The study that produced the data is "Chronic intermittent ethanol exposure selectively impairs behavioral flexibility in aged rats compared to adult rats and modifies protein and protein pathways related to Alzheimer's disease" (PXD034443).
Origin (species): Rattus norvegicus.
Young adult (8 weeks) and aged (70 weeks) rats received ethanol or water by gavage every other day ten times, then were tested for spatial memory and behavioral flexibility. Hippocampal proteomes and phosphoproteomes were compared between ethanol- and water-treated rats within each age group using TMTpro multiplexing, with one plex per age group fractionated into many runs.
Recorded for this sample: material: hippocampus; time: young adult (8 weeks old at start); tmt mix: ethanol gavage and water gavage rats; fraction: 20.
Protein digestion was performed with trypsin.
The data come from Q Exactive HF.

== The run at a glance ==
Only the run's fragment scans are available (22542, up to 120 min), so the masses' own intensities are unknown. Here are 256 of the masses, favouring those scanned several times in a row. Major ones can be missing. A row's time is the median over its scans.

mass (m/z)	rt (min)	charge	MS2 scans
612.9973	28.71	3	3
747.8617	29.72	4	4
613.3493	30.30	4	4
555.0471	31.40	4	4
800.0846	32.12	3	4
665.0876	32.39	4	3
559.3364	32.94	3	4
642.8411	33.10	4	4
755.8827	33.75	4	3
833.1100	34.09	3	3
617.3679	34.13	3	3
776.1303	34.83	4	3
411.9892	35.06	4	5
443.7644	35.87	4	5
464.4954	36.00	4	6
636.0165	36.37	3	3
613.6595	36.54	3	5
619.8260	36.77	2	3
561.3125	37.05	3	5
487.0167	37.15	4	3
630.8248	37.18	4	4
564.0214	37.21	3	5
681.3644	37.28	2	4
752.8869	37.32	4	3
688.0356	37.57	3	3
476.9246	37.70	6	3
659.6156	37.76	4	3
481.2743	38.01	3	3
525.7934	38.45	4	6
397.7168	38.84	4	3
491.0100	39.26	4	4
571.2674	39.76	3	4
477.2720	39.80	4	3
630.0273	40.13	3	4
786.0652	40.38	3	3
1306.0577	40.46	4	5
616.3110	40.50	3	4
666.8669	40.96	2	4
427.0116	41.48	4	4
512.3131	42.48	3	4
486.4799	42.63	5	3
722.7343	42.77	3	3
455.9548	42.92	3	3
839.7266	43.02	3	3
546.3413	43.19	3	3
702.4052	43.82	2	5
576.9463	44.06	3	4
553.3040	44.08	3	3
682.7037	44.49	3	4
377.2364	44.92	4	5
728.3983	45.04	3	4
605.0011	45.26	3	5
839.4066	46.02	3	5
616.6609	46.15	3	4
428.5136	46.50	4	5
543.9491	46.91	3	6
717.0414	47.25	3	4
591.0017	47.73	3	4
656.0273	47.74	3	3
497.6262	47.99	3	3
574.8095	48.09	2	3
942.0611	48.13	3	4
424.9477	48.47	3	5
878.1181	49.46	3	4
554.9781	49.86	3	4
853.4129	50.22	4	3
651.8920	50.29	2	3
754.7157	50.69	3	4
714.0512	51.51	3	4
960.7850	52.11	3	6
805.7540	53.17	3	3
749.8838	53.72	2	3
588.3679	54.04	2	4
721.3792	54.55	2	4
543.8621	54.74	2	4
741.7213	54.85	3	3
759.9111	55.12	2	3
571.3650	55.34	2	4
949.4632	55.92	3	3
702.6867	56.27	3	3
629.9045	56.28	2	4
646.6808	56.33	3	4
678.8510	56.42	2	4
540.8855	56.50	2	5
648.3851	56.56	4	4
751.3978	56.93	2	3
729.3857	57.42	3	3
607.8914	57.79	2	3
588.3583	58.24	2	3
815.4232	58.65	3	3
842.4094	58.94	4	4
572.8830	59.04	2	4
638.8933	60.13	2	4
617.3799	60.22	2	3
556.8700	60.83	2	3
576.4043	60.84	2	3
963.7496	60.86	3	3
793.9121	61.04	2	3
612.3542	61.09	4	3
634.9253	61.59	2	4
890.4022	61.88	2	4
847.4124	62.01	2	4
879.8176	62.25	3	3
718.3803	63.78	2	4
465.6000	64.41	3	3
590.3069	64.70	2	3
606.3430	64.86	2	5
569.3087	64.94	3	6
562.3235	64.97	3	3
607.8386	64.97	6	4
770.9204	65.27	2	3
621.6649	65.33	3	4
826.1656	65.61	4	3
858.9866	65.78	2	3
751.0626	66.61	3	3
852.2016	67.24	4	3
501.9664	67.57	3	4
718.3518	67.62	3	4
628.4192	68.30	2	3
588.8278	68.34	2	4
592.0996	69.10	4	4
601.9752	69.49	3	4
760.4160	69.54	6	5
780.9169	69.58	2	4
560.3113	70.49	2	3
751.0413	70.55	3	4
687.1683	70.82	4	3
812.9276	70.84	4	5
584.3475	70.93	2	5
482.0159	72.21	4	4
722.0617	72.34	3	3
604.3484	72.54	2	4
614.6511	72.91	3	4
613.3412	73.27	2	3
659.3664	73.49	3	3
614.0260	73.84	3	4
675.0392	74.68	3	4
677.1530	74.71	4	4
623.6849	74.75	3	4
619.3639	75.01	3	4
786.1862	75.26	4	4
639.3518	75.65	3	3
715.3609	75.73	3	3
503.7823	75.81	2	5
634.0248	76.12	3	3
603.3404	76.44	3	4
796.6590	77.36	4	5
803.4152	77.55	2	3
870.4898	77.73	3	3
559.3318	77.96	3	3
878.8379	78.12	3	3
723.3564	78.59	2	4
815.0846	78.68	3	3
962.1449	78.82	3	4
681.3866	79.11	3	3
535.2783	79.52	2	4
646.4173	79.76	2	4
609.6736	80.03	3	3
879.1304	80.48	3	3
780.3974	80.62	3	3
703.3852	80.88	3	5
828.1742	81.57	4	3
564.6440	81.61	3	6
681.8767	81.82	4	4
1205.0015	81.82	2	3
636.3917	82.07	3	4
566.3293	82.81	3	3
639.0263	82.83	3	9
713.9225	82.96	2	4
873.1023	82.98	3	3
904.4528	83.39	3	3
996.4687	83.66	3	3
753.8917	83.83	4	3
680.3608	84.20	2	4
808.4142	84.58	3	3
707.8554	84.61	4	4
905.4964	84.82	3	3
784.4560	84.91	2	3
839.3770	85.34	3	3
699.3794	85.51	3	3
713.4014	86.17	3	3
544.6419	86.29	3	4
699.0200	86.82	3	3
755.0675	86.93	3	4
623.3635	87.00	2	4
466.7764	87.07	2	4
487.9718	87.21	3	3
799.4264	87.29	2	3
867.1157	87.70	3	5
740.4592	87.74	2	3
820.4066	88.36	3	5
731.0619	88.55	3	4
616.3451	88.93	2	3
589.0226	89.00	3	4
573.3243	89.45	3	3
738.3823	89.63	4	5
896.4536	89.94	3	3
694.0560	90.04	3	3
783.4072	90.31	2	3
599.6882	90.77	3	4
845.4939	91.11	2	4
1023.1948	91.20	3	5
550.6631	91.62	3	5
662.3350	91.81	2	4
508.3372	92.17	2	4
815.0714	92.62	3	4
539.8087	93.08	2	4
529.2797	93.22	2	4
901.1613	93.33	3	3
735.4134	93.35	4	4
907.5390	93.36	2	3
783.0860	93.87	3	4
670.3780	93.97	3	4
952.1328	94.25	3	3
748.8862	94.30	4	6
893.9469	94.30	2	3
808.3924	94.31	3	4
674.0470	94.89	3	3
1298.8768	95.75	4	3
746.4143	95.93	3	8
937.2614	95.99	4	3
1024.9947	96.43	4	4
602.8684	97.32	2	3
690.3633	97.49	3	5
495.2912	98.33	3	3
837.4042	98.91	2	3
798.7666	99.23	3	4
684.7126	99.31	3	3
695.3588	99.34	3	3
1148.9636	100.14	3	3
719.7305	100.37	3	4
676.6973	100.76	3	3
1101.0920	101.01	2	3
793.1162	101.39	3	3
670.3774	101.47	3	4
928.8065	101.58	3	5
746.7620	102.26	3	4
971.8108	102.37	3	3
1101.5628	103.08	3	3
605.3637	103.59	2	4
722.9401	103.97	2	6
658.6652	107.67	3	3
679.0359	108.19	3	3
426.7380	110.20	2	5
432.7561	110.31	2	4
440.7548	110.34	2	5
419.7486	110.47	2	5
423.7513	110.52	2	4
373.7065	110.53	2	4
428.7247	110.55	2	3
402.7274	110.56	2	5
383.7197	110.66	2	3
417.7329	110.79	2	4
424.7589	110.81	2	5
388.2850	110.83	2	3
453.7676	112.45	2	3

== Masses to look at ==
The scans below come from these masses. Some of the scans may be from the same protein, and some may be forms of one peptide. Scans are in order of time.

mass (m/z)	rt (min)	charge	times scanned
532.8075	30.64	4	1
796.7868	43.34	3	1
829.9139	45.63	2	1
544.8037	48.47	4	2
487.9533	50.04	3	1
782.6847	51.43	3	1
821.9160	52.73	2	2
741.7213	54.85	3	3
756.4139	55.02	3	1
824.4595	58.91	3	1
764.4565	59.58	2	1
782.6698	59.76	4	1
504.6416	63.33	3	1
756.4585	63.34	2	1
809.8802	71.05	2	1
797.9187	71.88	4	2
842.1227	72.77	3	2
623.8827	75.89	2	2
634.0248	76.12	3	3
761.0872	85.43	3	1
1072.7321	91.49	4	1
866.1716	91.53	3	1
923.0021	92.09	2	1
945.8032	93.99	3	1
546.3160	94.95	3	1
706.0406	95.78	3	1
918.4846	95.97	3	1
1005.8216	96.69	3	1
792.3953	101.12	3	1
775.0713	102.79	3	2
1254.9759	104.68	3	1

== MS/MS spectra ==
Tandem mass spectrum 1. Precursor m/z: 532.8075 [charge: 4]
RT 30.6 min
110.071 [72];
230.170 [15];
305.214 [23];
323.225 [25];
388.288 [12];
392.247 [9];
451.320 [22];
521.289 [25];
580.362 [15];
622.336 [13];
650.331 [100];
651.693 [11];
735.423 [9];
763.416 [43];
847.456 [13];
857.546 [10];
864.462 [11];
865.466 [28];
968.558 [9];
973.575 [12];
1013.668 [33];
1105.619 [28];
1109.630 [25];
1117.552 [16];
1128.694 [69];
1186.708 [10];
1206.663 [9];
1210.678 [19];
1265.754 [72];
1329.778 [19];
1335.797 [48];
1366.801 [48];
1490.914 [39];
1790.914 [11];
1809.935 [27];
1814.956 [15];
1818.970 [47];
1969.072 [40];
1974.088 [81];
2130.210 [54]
Possible sequences:
  (+304.21)-SEEITHDK(+304.21)EK(+304.21) 0.99
Assignments: 110.071 (Imm-H), 305.214 (tag ion), 392.247 (b1), 451.320 (y1), 521.289 (b2), 580.362 (y2), 622.336 (a3), 650.331 (b3), 735.423 (a4), 763.416 (b4), 864.462 (b5)

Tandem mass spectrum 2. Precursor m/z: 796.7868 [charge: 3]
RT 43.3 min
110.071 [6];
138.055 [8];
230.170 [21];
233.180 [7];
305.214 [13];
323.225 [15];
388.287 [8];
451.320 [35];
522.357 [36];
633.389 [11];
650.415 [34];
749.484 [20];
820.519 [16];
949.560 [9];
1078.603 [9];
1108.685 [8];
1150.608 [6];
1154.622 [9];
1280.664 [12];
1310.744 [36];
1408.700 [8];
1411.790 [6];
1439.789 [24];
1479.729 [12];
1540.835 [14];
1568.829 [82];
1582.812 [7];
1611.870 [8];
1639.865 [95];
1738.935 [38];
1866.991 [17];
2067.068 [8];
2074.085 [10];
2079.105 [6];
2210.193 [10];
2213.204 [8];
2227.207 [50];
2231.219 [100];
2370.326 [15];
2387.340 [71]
Possible sequences:
  (+304.21)-K(+304.21)IEESDEEAVQAK(+304.21) 0.99
Assignments: 305.214 (tag ion), 451.320 (y1), 522.357 (y2), 633.389 (y3-NH3), 650.415 (y3), 749.484 (y4), 820.519 (y5), 949.560 (y6), 1078.603 (y7), 1108.685 (b4), 1280.664 (y9), 1310.744 (b6), 1411.790 (a7), 1439.789 (b7), 1540.835 (a8), 1568.829 (b8), 1611.870 (a9), 1639.865 (b9), 1738.935 (b10), 1866.991 (b11)

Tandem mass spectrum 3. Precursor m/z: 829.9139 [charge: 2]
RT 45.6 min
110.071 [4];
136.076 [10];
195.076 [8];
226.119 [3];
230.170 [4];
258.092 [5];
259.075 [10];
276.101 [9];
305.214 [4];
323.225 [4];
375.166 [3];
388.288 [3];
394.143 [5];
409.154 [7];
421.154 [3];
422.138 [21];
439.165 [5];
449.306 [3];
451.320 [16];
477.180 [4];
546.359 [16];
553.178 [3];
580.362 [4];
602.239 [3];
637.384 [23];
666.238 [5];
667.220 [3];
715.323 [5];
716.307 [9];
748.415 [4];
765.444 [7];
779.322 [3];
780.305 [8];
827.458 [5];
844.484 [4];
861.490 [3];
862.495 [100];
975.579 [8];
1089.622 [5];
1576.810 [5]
Possible sequences:
  QM(+15.99)YMNLPQGEK(+304.21) 0.99
Assignments: 136.076 (Imm-Y), 226.119 (PQ internal), 258.092 (b2-H2O), 259.075 (b2-NH3), 276.101 (b2), 305.214 (tag ion), 375.166 (b3-CH4SO), 409.154 (YMN internal), 421.154 (b3-H2O), 422.138 (b3-NH3), 439.165 (b3), 451.320 (y1), 553.178 (b4-NH3), 580.362 (y2), 637.384 (y3), 666.238 (b5-H2O), 667.220 (b5-NH3), 748.415 (y4-NH3), 765.444 (y4), 779.322 (b6-H2O), 780.305 (b6-NH3), 844.484 (y5-H2O), 862.495 (y5), 975.579 (y6), 1089.622 (y7)

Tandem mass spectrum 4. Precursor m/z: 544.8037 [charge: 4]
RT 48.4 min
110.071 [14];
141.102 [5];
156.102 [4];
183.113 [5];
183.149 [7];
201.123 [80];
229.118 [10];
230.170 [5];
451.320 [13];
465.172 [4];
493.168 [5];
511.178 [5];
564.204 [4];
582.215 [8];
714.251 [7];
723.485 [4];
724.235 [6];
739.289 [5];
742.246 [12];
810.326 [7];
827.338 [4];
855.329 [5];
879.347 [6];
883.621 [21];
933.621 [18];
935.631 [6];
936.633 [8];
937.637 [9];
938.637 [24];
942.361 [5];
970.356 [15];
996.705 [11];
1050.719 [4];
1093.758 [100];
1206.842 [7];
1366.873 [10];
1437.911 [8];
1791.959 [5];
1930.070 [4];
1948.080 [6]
Possible sequences:
  DLEEDHAC(+57.02)IPIK(+304.21)K(+304.21) 0.99
Assignments: 110.071 (Imm-H), 201.123 (a2), 229.118 (b2), 451.320 (y1), 511.178 (EEDH internal), 739.289 (b6), 810.326 (b7), 883.621 (y2), 942.361 (a8), 970.356 (b8), 996.705 (y3), 1093.758 (y4), 1206.842 (y5), 1366.873 (y6), 1437.911 (y7), 1930.070 (y11-H2O), 1948.080 (y11)

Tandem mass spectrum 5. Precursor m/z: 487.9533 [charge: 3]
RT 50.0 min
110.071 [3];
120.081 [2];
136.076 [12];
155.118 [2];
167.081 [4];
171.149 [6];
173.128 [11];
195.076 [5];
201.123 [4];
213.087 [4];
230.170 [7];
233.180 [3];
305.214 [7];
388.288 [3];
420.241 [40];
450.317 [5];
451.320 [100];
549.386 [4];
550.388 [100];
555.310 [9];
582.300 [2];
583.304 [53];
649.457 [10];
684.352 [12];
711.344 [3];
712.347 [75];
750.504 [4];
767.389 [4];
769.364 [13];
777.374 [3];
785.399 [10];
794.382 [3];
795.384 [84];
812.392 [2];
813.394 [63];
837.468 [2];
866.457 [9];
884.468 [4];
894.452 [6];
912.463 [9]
Possible sequences:
  (+304.21)-DYETVVK(+304.21) 0.99
Assignments: 136.076 (Imm-Y), 173.128 (TV-CO internal), 201.123 (TV internal), 305.214 (tag ion), 420.241 (b1), 451.320 (y1), 550.388 (y2), 555.310 (a2), 583.304 (b2), 649.457 (y3), 684.352 (a3), 712.347 (b3), 750.504 (y4), 785.399 (a4), 795.384 (b4-H2O), 813.394 (b4), 884.468 (a5), 894.452 (b5-H2O), 912.463 (b5)

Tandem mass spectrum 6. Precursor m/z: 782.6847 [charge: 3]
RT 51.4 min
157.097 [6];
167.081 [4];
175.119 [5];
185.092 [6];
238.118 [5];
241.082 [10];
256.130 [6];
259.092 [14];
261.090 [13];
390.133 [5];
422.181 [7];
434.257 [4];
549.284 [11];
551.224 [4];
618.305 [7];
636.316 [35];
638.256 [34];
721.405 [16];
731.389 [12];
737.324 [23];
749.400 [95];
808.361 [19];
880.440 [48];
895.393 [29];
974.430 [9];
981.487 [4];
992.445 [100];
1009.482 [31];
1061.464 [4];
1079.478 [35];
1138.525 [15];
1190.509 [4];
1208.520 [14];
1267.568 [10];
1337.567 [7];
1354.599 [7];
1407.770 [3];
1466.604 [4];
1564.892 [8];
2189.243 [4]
Possible sequences:
  (+304.21)-EDSIMEEESPSAVSEC(+57.02)SR 0.99
Assignments: 157.097 (SP-CO internal), 167.081 (SP-H2O internal), 175.119 (y1), 185.092 (SP internal), 238.118 (PSA-H2O internal), 241.082 (EE-H2O internal), 256.130 (PSA internal), 259.092 (EE internal), 261.090 (ME internal), 390.133 (MEE internal), 422.181 (y3), 434.257 (b1), 549.284 (b2), 551.224 (y4), 618.305 (b3-H2O), 636.316 (b3), 638.256 (y5), 721.405 (a4), 731.389 (b4-H2O), 737.324 (y6), 749.400 (b4), 808.361 (y7), 880.440 (b5), 895.393 (y8), 974.430 (y9-H2O), 981.487 (a6), 992.445 (y9), 1009.482 (b6), 1061.464 (y10-H2O), 1079.478 (y10), 1138.525 (b7), 1190.509 (y11-H2O), 1208.520 (y11), 1267.568 (b8), 1337.567 (y12), 1354.599 (b9), 1466.604 (y13)

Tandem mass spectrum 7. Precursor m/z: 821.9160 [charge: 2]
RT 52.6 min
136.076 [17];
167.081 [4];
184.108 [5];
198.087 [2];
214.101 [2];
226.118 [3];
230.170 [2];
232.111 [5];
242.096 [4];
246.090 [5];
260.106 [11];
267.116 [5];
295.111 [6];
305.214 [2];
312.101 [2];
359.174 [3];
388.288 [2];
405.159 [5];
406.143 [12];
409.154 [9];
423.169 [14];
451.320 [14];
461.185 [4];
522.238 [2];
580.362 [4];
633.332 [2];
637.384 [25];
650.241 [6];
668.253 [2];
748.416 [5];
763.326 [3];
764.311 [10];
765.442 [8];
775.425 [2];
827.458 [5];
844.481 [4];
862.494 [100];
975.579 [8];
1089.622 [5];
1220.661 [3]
Against scan 3, this peptide measures about 16.00 Da lighter. The peaks in common include scan 3's y1, y2, y3, y4, y5, y6 and y7. Shifted by that mass: scan 3's b2 to 260.106, b3 to 423.169.
Possible sequences:
  QMYMNLPQGEK(+304.21) 0.99
Assignments: 136.076 (Imm-Y), 226.118 (PQ internal), 232.111 (a2), 242.096 (b2-H2O), 246.090 (MN internal), 260.106 (b2), 267.116 (MY-CO internal), 295.111 (MY internal), 305.214 (tag ion), 359.174 (MNL internal), 405.159 (b3-H2O), 406.143 (b3-NH3), 409.154 (YMN internal), 423.169 (b3), 451.320 (y1), 522.238 (YMNL internal), 580.362 (y2), 637.384 (y3), 650.241 (b5-H2O), 668.253 (b5), 748.416 (y4-NH3), 763.326 (b6-H2O), 764.311 (b6-NH3), 765.442 (y4), 844.481 (y5-H2O), 862.494 (y5), 975.579 (y6), 1089.622 (y7), 1220.661 (y8)

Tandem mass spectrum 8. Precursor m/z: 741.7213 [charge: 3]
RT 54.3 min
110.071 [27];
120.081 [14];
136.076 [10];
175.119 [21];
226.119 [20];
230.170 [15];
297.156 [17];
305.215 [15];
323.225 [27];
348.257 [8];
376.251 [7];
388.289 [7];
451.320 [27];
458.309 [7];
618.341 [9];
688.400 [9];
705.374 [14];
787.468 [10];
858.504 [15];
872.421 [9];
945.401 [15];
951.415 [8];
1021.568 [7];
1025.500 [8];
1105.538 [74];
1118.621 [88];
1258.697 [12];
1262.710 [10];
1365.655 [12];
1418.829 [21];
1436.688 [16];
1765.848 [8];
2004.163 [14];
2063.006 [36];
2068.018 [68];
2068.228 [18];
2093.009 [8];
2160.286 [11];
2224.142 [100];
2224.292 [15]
Possible sequences:
  (+304.21)-RPSANC(+57.02)DPYAVTEAIVR 0.90
Assignments: 136.076 (Imm-Y), 175.119 (y1), 305.215 (tag ion), 458.309 (y4), 688.400 (y6), 787.468 (y7), 858.504 (y8), 1021.568 (y9), 1105.538 (b7), 1118.621 (y10), 1365.655 (b9), 1436.688 (b10), 1765.848 (b13)

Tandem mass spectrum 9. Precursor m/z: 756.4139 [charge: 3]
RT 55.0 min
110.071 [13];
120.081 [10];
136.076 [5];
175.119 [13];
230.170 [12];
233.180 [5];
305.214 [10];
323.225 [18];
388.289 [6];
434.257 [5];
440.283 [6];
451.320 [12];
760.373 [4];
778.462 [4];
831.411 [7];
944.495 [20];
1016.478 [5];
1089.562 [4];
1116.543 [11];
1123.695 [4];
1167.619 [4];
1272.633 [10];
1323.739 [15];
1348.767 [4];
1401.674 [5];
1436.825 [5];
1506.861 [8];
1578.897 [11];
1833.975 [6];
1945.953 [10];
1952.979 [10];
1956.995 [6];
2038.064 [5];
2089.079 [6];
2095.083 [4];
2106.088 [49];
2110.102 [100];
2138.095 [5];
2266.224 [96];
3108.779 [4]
Possible sequences:
  (+304.21)-EK(+304.21)EGVGDIAAWQAER 0.99
Assignments: 175.119 (y1), 305.214 (tag ion), 434.257 (b1), 760.373 (y6), 831.411 (y7), 944.495 (y8), 1116.543 (y10), 1272.633 (y12), 1323.739 (b7), 1401.674 (y13), 1436.825 (b8), 1578.897 (b10), 1833.975 (y14)

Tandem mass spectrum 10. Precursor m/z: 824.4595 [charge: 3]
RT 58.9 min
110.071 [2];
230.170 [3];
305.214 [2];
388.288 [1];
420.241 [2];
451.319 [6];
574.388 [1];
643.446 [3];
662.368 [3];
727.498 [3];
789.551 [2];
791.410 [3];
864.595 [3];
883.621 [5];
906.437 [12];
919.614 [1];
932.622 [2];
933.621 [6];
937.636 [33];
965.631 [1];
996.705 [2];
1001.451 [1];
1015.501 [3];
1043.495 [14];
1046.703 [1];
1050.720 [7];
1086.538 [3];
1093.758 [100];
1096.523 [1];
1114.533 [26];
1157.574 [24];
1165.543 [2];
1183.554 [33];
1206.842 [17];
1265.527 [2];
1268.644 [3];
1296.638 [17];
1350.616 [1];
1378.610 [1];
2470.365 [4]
Against scan 4, this peptide measures about 295.17 Da heavier. The peaks in common include that scan's y1, y2, y3, y4 and y5. Moved by the same mass: that scan's b8 to 1265.527.
Possible sequences:
  (+304.21)-DLEEDHAC(+47.98)IPIK(+304.21)K(+304.21) 0.90
Assignments: 110.071 (Imm-H), 305.214 (tag ion), 420.241 (b1), 451.319 (y1), 643.446 (PIK(+304.21) internal), 662.368 (b3), 791.410 (b4), 883.621 (y2), 906.437 (b5), 996.705 (y3), 1015.501 (a6), 1043.495 (b6), 1086.538 (a7), 1093.758 (y4), 1096.523 (b7-H2O), 1114.533 (b7), 1206.842 (y5), 1265.527 (b8), 1350.616 (a9), 1378.610 (b9)

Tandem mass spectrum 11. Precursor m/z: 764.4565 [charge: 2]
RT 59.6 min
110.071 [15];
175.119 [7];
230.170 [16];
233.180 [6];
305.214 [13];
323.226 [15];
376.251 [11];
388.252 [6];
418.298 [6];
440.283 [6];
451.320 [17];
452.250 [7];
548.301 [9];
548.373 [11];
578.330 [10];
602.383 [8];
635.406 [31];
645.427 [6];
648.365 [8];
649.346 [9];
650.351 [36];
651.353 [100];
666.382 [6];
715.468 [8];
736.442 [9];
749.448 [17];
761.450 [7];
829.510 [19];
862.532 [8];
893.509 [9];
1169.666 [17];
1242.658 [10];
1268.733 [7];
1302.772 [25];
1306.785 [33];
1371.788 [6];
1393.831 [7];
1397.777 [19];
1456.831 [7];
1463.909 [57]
Possible sequences:
  (+304.21)-M(+15.99)LTINPSK(+304.21) 0.99
Assignments: 305.214 (tag ion), 451.320 (y1), 452.250 (b1), 602.383 (b3-CH4SO), 635.406 (y3), 648.365 (b3-H2O), 666.382 (b3), 715.468 (b4-CH4SO), 749.448 (y4), 761.450 (b4-H2O), 829.510 (b5-CH4SO), 862.532 (y5), 893.509 (b5)

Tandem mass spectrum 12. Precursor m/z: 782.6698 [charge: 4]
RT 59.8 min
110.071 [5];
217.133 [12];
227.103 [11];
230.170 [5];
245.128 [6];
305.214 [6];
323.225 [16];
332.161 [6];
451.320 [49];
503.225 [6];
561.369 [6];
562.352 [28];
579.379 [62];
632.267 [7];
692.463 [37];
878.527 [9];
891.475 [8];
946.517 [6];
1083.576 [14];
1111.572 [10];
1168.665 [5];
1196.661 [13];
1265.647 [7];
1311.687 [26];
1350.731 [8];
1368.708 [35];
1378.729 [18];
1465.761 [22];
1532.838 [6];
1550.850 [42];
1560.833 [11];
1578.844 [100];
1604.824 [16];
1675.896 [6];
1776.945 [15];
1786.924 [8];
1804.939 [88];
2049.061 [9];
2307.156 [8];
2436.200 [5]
Possible sequences:
  (+304.21)-VTPSQEHLDGPLPEPFSNGEIQK(+304.21) 0.99
Assignments: 110.071 (Imm-H), 217.133 (PF-CO internal), 227.103 (PE internal), 245.128 (PF internal), 305.214 (tag ion), 332.161 (PFS internal), 451.320 (y1), 503.225 (PFSNG internal), 561.369 (y2-H2O), 562.352 (y2-NH3), 579.379 (y2), 632.267 (PFSNGE internal), 692.463 (y3), 878.527 (y5), 946.517 (b6), 1083.576 (b7), 1168.665 (a8), 1196.661 (b8), 1311.687 (b9), 1368.708 (b10), 1465.761 (b11), 1550.850 (a12), 1560.833 (b12-H2O), 1578.844 (b12), 1675.896 (b13), 1776.945 (a14), 1786.924 (b14-H2O), 1804.939 (b14), 2049.061 (b16), 2307.156 (b19), 2436.200 (b20)

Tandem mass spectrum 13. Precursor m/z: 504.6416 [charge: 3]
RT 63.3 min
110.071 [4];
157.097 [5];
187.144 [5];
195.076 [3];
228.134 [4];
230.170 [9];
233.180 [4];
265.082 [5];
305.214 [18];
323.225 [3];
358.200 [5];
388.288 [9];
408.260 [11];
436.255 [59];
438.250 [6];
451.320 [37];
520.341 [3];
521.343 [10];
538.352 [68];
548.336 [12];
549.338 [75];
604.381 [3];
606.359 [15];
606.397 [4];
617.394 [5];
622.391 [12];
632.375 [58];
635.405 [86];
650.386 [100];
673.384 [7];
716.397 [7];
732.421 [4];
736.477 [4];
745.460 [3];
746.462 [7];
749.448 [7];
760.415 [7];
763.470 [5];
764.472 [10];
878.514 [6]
Relative to scan 11, the neutral mass is about 16.00 Da lighter. Shared peaks include scan 11's y1, y3 and y4. Moved by the same mass: scan 11's b1 to 436.255, b3 to 650.386.
Possible sequences:
  (+304.21)-MLTINPSK(+304.21) 0.99
Assignments: 228.134 (IN internal), 305.214 (tag ion), 408.260 (a1), 436.255 (b1), 451.320 (y1), 520.341 (y2-H2O), 521.343 (a2), 538.352 (y2), 549.338 (b2), 617.394 (y3-H2O), 622.391 (a3), 632.375 (b3-H2O), 635.405 (y3), 650.386 (b3), 732.421 (y4-NH3), 745.460 (b4-H2O), 749.448 (y4), 763.470 (b4)

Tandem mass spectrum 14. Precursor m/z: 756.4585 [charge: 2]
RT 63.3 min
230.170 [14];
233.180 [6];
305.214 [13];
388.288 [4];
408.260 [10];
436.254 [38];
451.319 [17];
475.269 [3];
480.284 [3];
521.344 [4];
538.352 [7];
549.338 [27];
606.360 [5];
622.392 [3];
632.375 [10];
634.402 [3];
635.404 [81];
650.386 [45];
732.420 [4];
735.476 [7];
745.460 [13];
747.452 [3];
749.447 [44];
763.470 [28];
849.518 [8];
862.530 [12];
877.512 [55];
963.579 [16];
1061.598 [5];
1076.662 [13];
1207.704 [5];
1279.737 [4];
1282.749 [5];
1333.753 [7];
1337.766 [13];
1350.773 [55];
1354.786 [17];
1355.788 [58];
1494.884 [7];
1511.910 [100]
Same neutral mass as scan 13, in a different charge state and at about the same time. Recurring here: scan 13's b1, b2, b3, b4, y1, y2, y3 and y4.
Possible sequences:
  (+304.21)-MLTINPSK(+304.21) 0.99
Assignments: 305.214 (tag ion), 408.260 (a1), 436.254 (b1), 451.319 (y1), 521.344 (a2), 538.352 (y2), 549.338 (b2), 622.392 (a3), 632.375 (b3-H2O), 635.404 (y3), 650.386 (b3), 732.420 (y4-NH3), 735.476 (a4), 745.460 (b4-H2O), 747.452 (prec-H2O^2), 749.447 (y4), 763.470 (b4), 849.518 (a5), 862.530 (y5), 877.512 (b5), 963.579 (y6), 1061.598 (b7), 1076.662 (y7), 1511.910 (prec)

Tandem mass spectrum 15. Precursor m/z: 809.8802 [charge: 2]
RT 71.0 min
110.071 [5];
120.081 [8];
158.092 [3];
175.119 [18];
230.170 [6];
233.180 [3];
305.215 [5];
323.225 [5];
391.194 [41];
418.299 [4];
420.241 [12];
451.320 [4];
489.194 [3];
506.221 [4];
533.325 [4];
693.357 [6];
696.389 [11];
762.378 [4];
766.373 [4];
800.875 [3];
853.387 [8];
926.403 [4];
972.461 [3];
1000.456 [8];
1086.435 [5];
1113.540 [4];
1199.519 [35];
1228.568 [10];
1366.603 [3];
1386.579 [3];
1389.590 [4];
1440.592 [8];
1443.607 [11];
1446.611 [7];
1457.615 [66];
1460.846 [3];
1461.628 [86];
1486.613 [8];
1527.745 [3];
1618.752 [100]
Possible sequences:
  (+304.21)-DLC(+57.02)C(+57.02)FLDSER 0.99
Assignments: 120.081 (Imm-F), 158.092 (y1-NH3), 175.119 (y1), 305.215 (tag ion), 391.194 (y3), 420.241 (b1), 489.194 (y4-NH3), 506.221 (y4), 533.325 (b2), 693.357 (b3), 766.373 (y6), 800.875 (prec-H2O^2), 853.387 (b4), 926.403 (y7), 972.461 (a5), 1000.456 (b5), 1086.435 (y8), 1113.540 (b6), 1199.519 (y9), 1228.568 (b7), 1618.752 (prec)

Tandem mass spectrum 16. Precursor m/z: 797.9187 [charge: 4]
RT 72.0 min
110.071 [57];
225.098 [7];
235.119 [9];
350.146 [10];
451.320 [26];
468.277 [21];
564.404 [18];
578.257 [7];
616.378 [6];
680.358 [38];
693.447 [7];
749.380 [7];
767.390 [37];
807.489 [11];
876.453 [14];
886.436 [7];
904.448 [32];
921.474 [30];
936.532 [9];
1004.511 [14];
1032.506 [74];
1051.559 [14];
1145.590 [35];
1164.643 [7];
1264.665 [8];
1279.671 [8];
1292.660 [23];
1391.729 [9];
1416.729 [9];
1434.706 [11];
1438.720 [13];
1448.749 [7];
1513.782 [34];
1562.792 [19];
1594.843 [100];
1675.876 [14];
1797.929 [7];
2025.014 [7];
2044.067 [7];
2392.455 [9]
Possible sequences:
  (+304.21)-YPDSHQLFVGNLPHDIDENELK(+304.21) 0.99
Assignments: 110.071 (Imm-H), 225.098 (SH internal), 235.119 (PH internal), 350.146 (PHD internal), 451.320 (y1), 468.277 (b1), 564.404 (y2), 578.257 (PHDID internal), 680.358 (b3), 693.447 (y3), 749.380 (b4-H2O), 767.390 (b4), 807.489 (y4), 876.453 (a5), 886.436 (b5-H2O), 904.448 (b5), 936.532 (y5), 1004.511 (a6), 1032.506 (b6), 1051.559 (y6), 1145.590 (b7), 1164.643 (y7), 1264.665 (a8), 1279.671 (y8), 1292.660 (b8), 1391.729 (b9), 1416.729 (y9), 1448.749 (b10), 1513.782 (y10), 1562.792 (b11), 1675.876 (b12), 1797.929 (y13), 2025.014 (b15), 2044.067 (y15)

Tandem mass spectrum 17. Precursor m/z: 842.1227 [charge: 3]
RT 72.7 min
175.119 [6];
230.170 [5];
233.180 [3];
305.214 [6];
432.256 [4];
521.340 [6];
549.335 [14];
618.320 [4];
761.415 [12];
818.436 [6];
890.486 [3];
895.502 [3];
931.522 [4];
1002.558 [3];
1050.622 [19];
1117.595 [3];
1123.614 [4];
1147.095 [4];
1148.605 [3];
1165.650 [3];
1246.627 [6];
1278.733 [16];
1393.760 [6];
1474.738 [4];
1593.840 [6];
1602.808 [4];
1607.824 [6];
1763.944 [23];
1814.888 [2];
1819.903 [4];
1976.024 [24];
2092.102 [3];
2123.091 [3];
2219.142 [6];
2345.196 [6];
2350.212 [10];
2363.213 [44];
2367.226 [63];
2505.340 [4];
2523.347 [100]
Possible sequences:
  (+304.21)-PFPDGLAEDIDK(+304.21)GEVSAR 0.99
Assignments: 175.119 (y1), 305.214 (tag ion), 432.256 (y4), 521.340 (a2), 549.335 (b2), 618.320 (y6), 761.415 (b4), 818.436 (b5), 931.522 (b6), 1002.558 (b7), 1050.622 (y7), 1165.650 (y8), 1246.627 (b9), 1278.733 (y9), 1393.760 (y10), 1474.738 (b11), 1593.840 (y12), 1763.944 (y14), 1976.024 (y16), 2123.091 (y17)

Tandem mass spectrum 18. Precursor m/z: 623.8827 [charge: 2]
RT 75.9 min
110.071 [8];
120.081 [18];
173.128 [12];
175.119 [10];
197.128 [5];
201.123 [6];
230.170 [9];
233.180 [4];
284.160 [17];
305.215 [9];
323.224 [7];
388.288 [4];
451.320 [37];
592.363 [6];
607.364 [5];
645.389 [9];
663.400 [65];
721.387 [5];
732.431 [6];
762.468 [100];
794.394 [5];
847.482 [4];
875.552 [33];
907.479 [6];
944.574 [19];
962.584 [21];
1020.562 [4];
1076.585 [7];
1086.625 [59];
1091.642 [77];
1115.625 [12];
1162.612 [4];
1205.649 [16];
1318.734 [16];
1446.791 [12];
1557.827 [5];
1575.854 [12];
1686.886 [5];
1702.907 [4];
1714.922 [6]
Possible sequences:
  (+304.21)-WIQNIIR 0.55
  none of these 0.45
Assignments: 175.119 (y1), 305.215 (tag ion), 732.431 (b3)

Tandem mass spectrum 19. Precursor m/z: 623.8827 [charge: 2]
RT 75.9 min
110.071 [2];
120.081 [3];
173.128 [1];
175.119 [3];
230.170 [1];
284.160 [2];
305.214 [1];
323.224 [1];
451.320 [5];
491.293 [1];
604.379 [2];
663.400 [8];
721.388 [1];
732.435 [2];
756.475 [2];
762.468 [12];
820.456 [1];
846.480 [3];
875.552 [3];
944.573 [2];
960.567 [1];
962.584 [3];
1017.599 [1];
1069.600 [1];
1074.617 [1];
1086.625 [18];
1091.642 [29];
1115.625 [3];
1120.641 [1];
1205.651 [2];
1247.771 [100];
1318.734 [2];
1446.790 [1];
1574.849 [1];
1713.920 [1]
Possible sequences:
  (+304.21)-WIQNIIR 0.90
Assignments: 175.119 (y1), 305.214 (tag ion), 491.293 (b1), 604.379 (b2), 732.435 (b3), 756.475 (y6), 846.480 (b4)

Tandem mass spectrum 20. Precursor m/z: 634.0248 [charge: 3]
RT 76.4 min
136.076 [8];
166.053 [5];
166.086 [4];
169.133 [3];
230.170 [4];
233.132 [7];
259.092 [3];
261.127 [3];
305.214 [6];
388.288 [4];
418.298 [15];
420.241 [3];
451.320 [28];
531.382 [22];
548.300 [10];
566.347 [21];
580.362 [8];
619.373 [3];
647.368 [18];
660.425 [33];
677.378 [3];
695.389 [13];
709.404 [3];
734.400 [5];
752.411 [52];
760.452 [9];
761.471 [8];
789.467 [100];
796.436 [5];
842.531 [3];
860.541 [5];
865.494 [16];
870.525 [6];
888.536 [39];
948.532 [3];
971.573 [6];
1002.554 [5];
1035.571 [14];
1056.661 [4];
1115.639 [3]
Possible sequences:
  (+304.21)-LIEEVM(+15.99)IGEDK(+304.21) 0.99
Assignments: 233.132 (M(+15.99)I-CO internal), 259.092 (EE internal), 261.127 (M(+15.99)I internal), 305.214 (tag ion), 418.298 (b1), 451.320 (y1), 531.382 (b2), 566.347 (y2), 660.425 (b3), 677.378 (y3-H2O), 695.389 (y3), 734.400 (y4-H2O), 752.411 (y4), 761.471 (a4), 789.467 (b4), 860.541 (a5), 865.494 (y5), 870.525 (b5-H2O), 888.536 (b5), 948.532 (y6-CH4SO), 971.573 (b6-CH4SO), 1035.571 (b6)

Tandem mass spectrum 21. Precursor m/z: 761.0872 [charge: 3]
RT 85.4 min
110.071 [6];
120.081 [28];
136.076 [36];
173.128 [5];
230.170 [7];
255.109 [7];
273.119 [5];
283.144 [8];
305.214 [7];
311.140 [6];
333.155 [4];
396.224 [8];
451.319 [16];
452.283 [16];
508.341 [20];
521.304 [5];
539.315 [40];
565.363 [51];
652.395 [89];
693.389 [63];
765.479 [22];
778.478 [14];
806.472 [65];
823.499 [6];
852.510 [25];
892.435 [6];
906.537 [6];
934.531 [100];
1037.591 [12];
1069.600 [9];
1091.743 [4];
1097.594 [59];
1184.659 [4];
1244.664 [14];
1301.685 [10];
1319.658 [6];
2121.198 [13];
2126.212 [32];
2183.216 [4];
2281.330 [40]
Possible sequences:
  (+304.21)-FSPGLQYFGQSLSGGK(+304.21) 0.99
Assignments: 120.081 (Imm-F), 136.076 (Imm-Y), 255.109 (GQS-H2O internal), 273.119 (GQS internal), 283.144 (YF-CO internal), 305.214 (tag ion), 311.140 (YF internal), 333.155 (FGQ internal), 396.224 (PGLQ internal), 451.319 (y1), 452.283 (b1), 508.341 (y2), 521.304 (b2-H2O), 539.315 (b2), 565.363 (y3), 652.395 (y4), 693.389 (b4), 765.479 (y5), 778.478 (a5), 806.472 (b5), 852.510 (y6), 906.537 (a6), 934.531 (b6), 1037.591 (y8), 1069.600 (a7), 1097.594 (b7), 1184.659 (y9), 1244.664 (b8), 1301.685 (b9)

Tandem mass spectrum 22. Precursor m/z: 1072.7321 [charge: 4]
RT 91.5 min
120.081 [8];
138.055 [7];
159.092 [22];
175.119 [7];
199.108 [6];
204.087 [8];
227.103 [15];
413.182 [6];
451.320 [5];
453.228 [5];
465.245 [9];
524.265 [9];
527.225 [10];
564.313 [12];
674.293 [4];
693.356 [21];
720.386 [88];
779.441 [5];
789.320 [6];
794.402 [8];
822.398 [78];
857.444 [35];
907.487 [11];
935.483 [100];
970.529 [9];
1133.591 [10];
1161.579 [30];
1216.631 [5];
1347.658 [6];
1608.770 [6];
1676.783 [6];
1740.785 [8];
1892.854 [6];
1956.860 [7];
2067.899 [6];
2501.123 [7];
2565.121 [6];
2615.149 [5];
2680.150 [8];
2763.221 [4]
Possible sequences:
  (+304.21)-C(+57.02)VEELPEWNFDGSSTFQSEGSNSDM(+15.99)YLHPVAMFR isolated at M+1 0.98
Assignments: 120.081 (Imm-F), 159.092 (Imm-W), 175.119 (y1), 199.108 (PE-CO internal), 227.103 (PE internal), 413.182 (PEW internal), 453.228 (y3), 465.245 (b1), 524.265 (y4), 527.225 (PEWN internal), 564.313 (b2), 674.293 (PEWNF internal), 693.356 (b3), 720.386 (y6), 789.320 (PEWNFD internal), 794.402 (a4), 822.398 (b4), 857.444 (y7), 907.487 (a5), 935.483 (b5), 970.529 (y8), 1133.591 (y9), 1161.579 (b7), 1216.631 (y10-CH4SO), 1347.658 (b8), 1608.770 (b10), 1676.783 (y15-CH4SO), 1740.785 (y15), 1892.854 (y17-CH4SO), 1956.860 (y17), 2067.899 (y18-NH3), 2615.149 (y24-CH4SO)

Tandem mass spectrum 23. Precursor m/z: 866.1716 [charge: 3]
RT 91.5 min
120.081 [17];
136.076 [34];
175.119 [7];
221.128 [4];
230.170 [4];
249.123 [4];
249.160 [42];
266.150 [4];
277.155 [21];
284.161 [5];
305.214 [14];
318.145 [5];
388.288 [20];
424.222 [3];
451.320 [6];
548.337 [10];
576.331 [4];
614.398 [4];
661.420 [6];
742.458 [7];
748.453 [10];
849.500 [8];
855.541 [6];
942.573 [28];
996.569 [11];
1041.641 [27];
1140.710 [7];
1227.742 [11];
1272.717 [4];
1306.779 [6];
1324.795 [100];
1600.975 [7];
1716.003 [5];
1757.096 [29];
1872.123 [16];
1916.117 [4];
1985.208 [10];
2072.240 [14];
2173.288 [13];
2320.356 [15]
Possible sequences:
  YIFTSLDK(+304.21)PSVVSLQNLIVR 0.99
Assignments: 120.081 (Imm-F), 136.076 (Imm-Y), 175.119 (y1), 221.128 (FT-CO internal), 249.123 (FT internal), 249.160 (a2), 266.150 (PSV-H2O internal), 277.155 (b2), 284.161 (PSV internal), 305.214 (tag ion), 424.222 (b3), 548.337 (DK(+304.21) internal), 614.398 (y5), 661.420 (LDK(+304.21) internal), 742.458 (y6), 748.453 (SLDK(+304.21) internal), 855.541 (y7), 942.573 (y8), 1041.641 (y9), 1140.710 (y10), 1227.742 (y11), 1272.717 (b8), 1306.779 (y12-H2O), 1324.795 (y12), 1757.096 (y13), 1872.123 (y14), 1985.208 (y15), 2072.240 (y16), 2173.288 (y17), 2320.356 (y18)

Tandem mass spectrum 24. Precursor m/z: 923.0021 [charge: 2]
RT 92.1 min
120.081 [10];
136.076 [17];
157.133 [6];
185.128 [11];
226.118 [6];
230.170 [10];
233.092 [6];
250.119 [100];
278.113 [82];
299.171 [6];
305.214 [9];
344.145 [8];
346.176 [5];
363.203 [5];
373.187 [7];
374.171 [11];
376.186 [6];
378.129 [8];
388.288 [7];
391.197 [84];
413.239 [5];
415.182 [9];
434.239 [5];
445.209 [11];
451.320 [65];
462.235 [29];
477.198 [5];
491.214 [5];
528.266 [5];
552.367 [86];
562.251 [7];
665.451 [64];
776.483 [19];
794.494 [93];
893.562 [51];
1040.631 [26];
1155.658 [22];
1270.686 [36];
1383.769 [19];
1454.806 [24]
Possible sequences:
  NYIALDDFVELTK(+304.21) 0.99
Assignments: 120.081 (Imm-F), 136.076 (Imm-Y), 157.133 (IA-CO internal), 185.128 (IA internal), 250.119 (a2), 278.113 (b2), 305.214 (tag ion), 344.145 (LDD internal), 363.203 (a3), 373.187 (b3-H2O), 374.171 (b3-NH3), 376.186 (FVE internal), 378.129 (DDF internal), 391.197 (b3), 413.239 (IALD internal), 415.182 (ALDD internal), 434.239 (a4), 445.209 (b4-NH3), 451.320 (y1), 462.235 (b4), 477.198 (DDFV internal), 491.214 (LDDF internal), 552.367 (y2), 665.451 (y3), 776.483 (y4-H2O), 794.494 (y4), 893.562 (y5), 1040.631 (y6), 1155.658 (y7), 1270.686 (y8), 1383.769 (y9), 1454.806 (y10)

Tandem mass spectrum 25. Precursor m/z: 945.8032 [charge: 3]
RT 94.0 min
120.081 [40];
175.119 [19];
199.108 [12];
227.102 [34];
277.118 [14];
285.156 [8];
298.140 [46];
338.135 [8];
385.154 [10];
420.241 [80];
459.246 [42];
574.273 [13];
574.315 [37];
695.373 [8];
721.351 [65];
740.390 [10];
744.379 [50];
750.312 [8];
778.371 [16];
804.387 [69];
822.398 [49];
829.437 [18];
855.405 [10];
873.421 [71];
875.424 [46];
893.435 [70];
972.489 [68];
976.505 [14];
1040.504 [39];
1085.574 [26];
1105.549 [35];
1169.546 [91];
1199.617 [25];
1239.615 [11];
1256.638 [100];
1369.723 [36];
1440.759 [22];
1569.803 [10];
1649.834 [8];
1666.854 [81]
Possible sequences:
  (+304.21)-DPGM(+15.99)TAFEPEALGNLVEGLDFHR 0.90
  (+304.21)-DP(+15.99)GMTAFEPEALGNLVEGLDFHR 0.05
The fragments leave the site open.
Assignments (top candidate): 120.081 (Imm-F), 175.119 (y1), 199.108 (EP-CO internal), 227.102 (EP internal), 277.118 (FE internal), 285.156 (LGN internal), 298.140 (PEA internal), 420.241 (b1), 459.246 (y3), 574.273 (y4), 574.315 (b3), 721.351 (b4), 744.379 (y6), 804.387 (b5-H2O), 822.398 (b5), 829.437 (b6-CH4SO), 855.405 (y7-H2O), 873.421 (y7), 875.424 (b6-H2O), 893.435 (b6), 972.489 (y8), 976.505 (b7-CH4SO), 1040.504 (b7), 1085.574 (y9), 1105.549 (b8-CH4SO), 1169.546 (b8), 1199.617 (y10), 1239.615 (y11-NH3), 1256.638 (y11), 1369.723 (y12), 1440.759 (y13), 1569.803 (y14), 1649.834 (y15-NH3), 1666.854 (y15)

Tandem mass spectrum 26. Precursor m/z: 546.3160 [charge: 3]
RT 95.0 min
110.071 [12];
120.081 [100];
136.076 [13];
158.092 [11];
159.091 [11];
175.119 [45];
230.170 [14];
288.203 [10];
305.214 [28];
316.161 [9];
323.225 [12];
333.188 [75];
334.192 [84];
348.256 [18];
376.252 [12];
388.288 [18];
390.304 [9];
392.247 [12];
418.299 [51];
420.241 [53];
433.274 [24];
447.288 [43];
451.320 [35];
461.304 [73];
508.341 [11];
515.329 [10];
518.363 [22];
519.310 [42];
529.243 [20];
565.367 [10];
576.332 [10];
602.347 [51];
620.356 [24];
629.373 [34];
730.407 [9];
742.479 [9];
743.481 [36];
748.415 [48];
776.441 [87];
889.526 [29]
Possible sequences:
  (+304.21)-DVTQIFNNILR 0.99
Assignments: 120.081 (Imm-F), 158.092 (y1-NH3), 175.119 (y1), 288.203 (y2), 305.214 (tag ion), 392.247 (a1), 420.241 (b1), 515.329 (y4), 519.310 (b2), 602.347 (b3-H2O), 620.356 (b3), 629.373 (y5), 730.407 (b4-H2O), 748.415 (b4), 776.441 (y6), 889.526 (y7)

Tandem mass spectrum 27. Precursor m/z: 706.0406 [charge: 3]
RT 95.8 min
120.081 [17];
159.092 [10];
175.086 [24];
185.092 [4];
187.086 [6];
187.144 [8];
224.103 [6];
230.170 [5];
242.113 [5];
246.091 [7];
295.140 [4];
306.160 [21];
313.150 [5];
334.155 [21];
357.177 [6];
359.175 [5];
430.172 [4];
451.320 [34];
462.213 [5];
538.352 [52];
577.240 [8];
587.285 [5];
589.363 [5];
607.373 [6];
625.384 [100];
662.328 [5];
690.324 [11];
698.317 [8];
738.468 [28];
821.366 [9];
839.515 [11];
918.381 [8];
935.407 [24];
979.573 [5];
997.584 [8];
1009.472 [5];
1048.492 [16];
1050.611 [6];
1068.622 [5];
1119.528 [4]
Possible sequences:
  FWQDLMNIAGTTLSSK(+304.21) 0.99
Assignments: 120.081 (Imm-F), 159.092 (Imm-W), 246.091 (MN internal), 306.160 (a2), 334.155 (b2), 357.177 (QDL internal), 359.175 (LMN internal), 430.172 (WQD internal), 451.320 (y1), 462.213 (b3), 538.352 (y2), 577.240 (b4), 607.373 (y3-H2O), 625.384 (y3), 662.328 (a5), 690.324 (b5), 738.468 (y4), 821.366 (b6), 839.515 (y5), 918.381 (b7-NH3), 935.407 (b7), 979.573 (y7-H2O), 997.584 (y7), 1048.492 (b8), 1050.611 (y8-H2O), 1068.622 (y8), 1119.528 (b9)

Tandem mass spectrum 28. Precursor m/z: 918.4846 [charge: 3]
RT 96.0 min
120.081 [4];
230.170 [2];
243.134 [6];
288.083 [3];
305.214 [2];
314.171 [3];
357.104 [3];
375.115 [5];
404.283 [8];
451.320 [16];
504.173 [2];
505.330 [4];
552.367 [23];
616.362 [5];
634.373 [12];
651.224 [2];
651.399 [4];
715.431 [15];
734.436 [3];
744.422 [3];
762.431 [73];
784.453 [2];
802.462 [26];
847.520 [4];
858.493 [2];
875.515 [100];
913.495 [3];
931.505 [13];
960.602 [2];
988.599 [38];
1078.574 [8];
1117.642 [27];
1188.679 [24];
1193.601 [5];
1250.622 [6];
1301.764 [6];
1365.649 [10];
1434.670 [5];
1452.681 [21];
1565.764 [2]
Possible sequences:
  (+304.21)-VTEQLIEAISN(+0.98)GDFESYTK(+304.21) 0.99
Assignments: 120.081 (Imm-F), 243.134 (IE internal), 288.083 (N(+0.98)GD internal), 305.214 (tag ion), 314.171 (IEA internal), 375.115 (SN(+0.98)GD internal), 404.283 (b1), 451.320 (y1), 505.330 (b2), 552.367 (y2), 616.362 (b3-H2O), 634.373 (b3), 715.431 (y3), 734.436 (a4), 744.422 (b4-H2O), 762.431 (b4), 784.453 (y4-H2O), 802.462 (y4), 847.520 (a5), 858.493 (b5-NH3), 875.515 (b5), 913.495 (y5-H2O), 931.505 (y5), 960.602 (a6), 988.599 (b6), 1078.574 (y6), 1117.642 (b7), 1188.679 (b8), 1193.601 (y7), 1250.622 (y8), 1301.764 (b9), 1365.649 (y9), 1434.670 (y10-H2O), 1452.681 (y10), 1565.764 (y11)

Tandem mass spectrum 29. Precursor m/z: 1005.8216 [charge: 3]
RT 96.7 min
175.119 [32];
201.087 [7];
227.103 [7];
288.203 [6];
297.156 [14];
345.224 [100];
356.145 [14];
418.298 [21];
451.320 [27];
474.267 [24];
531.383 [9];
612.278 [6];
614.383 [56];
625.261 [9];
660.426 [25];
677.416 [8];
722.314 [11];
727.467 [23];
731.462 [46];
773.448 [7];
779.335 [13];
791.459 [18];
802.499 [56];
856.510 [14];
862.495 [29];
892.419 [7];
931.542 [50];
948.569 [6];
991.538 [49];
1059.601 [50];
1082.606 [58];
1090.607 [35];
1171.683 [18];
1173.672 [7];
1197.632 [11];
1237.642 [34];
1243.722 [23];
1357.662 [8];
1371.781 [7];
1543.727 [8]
Possible sequences:
  (+304.21)-ITGTNAEVM(+15.99)PAQWEFQIGPC(+47.98)EGIR 0.85
  none of these 0.15
Assignments: 175.119 (y1), 201.087 (AE internal), 288.203 (y2), 297.156 (PAQ internal), 345.224 (y3), 418.298 (b1), 474.267 (y4), 612.278 (PAQWE internal), 625.261 (y5), 677.416 (b4), 722.314 (y6), 773.448 (b5-H2O), 779.335 (y7), 791.459 (b5), 862.495 (b6), 892.419 (y8), 991.538 (b7), 1090.607 (b8), 1237.642 (b9)

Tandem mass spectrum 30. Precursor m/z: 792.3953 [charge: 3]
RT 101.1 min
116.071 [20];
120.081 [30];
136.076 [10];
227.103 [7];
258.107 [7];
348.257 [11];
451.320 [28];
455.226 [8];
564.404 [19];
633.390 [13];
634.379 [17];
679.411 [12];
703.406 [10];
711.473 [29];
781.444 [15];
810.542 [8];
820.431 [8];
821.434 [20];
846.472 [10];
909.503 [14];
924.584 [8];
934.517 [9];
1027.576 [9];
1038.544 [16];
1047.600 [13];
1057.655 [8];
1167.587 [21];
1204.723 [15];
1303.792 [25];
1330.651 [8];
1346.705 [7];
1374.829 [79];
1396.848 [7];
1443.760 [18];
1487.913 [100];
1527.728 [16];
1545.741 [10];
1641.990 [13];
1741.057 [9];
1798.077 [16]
Possible sequences:
  (+304.21)-DLTFQEEYNTLFPASAQP 0.90
Assignments: 116.071 (y1), 120.081 (Imm-F), 136.076 (Imm-Y), 227.103 (y2-NH3), 455.226 (y5-H2O), 634.379 (b3), 781.444 (b4), 909.503 (b5), 1038.544 (b6), 1167.587 (b7), 1330.651 (b8), 1527.728 (b10-H2O), 1545.741 (b10)

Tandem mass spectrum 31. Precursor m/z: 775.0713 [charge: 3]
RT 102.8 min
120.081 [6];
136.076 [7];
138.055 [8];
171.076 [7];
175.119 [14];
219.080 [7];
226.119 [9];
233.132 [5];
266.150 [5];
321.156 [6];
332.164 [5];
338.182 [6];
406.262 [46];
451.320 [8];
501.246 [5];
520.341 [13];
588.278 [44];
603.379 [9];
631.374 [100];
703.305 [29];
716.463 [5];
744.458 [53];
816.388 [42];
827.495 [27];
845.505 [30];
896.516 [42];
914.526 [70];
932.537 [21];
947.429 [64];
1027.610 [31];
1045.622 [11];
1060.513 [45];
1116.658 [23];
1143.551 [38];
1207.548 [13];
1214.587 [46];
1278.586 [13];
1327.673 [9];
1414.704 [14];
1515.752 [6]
Possible sequences:
  (+304.21)-TPQLTSLAM(+15.99)LMLDSYYR 0.99
Assignments: 136.076 (Imm-Y), 175.119 (y1), 219.080 (AM(+15.99) internal), 226.119 (PQ internal), 321.156 (y2-NH3), 332.164 (LAM(+15.99) internal), 338.182 (y2), 406.262 (b1), 501.246 (y3), 588.278 (y4), 603.379 (a3), 631.374 (b3), 703.305 (y5), 716.463 (a4), 744.458 (b4), 816.388 (y6), 827.495 (b5-H2O), 845.505 (b5), 914.526 (b6-H2O), 932.537 (b6), 947.429 (y7), 1027.610 (b7-H2O), 1045.622 (b7), 1060.513 (y8), 1116.658 (b8), 1143.551 (y9-CH4SO), 1207.548 (y9), 1214.587 (y10-CH4SO), 1278.586 (y10), 1327.673 (y11-CH4SO), 1414.704 (y12-CH4SO), 1515.752 (y13-CH4SO)

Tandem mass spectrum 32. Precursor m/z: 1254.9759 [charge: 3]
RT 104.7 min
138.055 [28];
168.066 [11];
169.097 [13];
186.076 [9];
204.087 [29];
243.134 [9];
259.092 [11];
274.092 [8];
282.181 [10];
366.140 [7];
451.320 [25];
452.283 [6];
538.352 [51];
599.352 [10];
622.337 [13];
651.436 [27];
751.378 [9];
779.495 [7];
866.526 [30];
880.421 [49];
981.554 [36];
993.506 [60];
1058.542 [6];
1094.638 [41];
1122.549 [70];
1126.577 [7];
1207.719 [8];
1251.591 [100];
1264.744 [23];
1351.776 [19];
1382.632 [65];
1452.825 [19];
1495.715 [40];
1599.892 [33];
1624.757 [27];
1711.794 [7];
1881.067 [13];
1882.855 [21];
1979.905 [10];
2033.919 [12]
Possible sequences:
  (+304.21)-TTDEELEEMLESGNPAIFTSGIIDSQISK(+304.21) 0.99
Assignments: 169.097 (PA internal), 243.134 (EL internal), 259.092 (EE internal), 282.181 (PAI internal), 451.320 (y1), 538.352 (y2), 622.337 (b3), 651.436 (y3), 751.378 (b4), 779.495 (y4), 866.526 (y5), 880.421 (b5), 981.554 (y6), 993.506 (b6), 1094.638 (y7), 1122.549 (b7), 1207.719 (y8), 1251.591 (b8), 1264.744 (y9), 1351.776 (y10), 1382.632 (b9), 1452.825 (y11), 1495.715 (b10), 1599.892 (y12), 1624.757 (b11), 1711.794 (b12), 1881.067 (y15), 1882.855 (b14), 1979.905 (b15), 2033.919 (b16-NH3)

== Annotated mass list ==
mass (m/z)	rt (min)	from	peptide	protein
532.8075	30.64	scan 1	(+304.21)-SEEITHDK(+304.21)EK(+304.21)	Ubr1
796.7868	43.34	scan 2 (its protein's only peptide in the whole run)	(+304.21)-K(+304.21)IEESDEEAVQAK(+304.21)	Kdm2a (rests on one peptide)
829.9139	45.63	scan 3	QM(+15.99)YMNLPQGEK(+304.21)	Glul
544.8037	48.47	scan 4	DLEEDHAC(+57.02)IPIK(+304.21)K(+304.21)	Eef2
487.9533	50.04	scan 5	(+304.21)-DYETVVK(+304.21)	Ppp5c
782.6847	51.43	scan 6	(+304.21)-EDSIMEEESPSAVSEC(+57.02)SR	Ubr1
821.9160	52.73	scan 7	QMYMNLPQGEK(+304.21)	Glul
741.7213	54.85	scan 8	(+304.21)-RPSANC(+57.02)DPYAVTEAIVR	Glul
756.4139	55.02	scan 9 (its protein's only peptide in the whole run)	(+304.21)-EK(+304.21)EGVGDIAAWQAER	Selenoo (rests on one peptide)
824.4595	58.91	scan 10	(+304.21)-DLEEDHAC(+47.98)IPIK(+304.21)K(+304.21)	Eef2
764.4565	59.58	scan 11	(+304.21)-M(+15.99)LTINPSK(+304.21)	Camk2a
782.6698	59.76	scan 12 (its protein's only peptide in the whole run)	(+304.21)-VTPSQEHLDGPLPEPFSNGEIQK(+304.21)	Nherf1 (rests on one peptide)
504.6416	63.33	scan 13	(+304.21)-MLTINPSK(+304.21)	Camk2a
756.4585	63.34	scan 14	(+304.21)-MLTINPSK(+304.21)	Camk2a
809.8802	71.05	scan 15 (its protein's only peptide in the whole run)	(+304.21)-DLC(+57.02)C(+57.02)FLDSER	Ccdc85b (rests on one peptide)
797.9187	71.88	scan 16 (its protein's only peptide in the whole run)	(+304.21)-YPDSHQLFVGNLPHDIDENELK(+304.21)	G3bp2 (rests on one peptide)
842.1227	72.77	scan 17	(+304.21)-PFPDGLAEDIDK(+304.21)GEVSAR	Eef2
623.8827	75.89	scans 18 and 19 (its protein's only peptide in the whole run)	(+304.21)-WIQNIIR	Klk6 (rests on one peptide)
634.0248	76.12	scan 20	(+304.21)-LIEEVM(+15.99)IGEDK(+304.21)	Cct2
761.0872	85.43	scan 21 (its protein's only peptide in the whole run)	(+304.21)-FSPGLQYFGQSLSGGK(+304.21)	Itgam (rests on one peptide)
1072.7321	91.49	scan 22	(+304.21)-C(+57.02)VEELPEWNFDGSSTFQSEGSNSDM(+15.99)YLHPVAMFR isolated at M+1	Glul
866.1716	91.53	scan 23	YIFTSLDK(+304.21)PSVVSLQNLIVR	Arhgef2
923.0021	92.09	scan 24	NYIALDDFVELTK(+304.21)	Wfs1
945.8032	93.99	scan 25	(+304.21)-DPGM(+15.99)TAFEPEALGNLVEGLDFHR (site uncertain)	Camk2a
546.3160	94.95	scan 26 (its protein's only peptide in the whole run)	(+304.21)-DVTQIFNNILR	Cab39l (rests on one peptide)
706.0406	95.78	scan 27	FWQDLMNIAGTTLSSK(+304.21)	Cct2
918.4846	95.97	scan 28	(+304.21)-VTEQLIEAISN(+0.98)GDFESYTK(+304.21)	Camk2a
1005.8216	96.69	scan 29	(+304.21)-ITGTNAEVM(+15.99)PAQWEFQIGPC(+47.98)EGIR	Glul
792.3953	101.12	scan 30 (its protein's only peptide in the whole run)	(+304.21)-DLTFQEEYNTLFPASAQP	Syngr1 (rests on one peptide)
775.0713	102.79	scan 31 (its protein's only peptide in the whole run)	(+304.21)-TPQLTSLAM(+15.99)LMLDSYYR	Mtmr1 (rests on one peptide)
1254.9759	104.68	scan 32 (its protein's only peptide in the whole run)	(+304.21)-TTDEELEEMLESGNPAIFTSGIIDSQISK(+304.21)	Stx3 (rests on one peptide)

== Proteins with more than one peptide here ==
- Scans 1 and 6: 2 peptides of E3 ubiquitin-protein ligase (Ubr1, D5MTG9). These scans cover residues 1010-1019 and 1065-1082 of its 1757 residues.
- Scans 3, 7, 8, 22 and 29: 4 peptides of Glutamine synthetase (Glul, P09606). These scans cover residues 15-25, 53-86, 190-213 and 341-357 of its 373 residues.
- Scans 4, 10 and 17: 2 peptides of Elongation factor 2 (Eef2, P05197). These scans cover residues 560-572 and 608-625 of its 858 residues.
- Scans 11, 13, 14, 25 and 28: 3 peptides of Calcium/calmodulin-dependent protein kinase type II subunit alpha (Camk2a, P11275). These scans cover residues 251-258, 353-371 and 374-396 of its 478 residues.
- Scans 20 and 27: 2 peptides of T-complex protein 1 subunit beta (Cct2, Q5XIM9). These scans cover residues 155-170 and 348-358 of its 535 residues.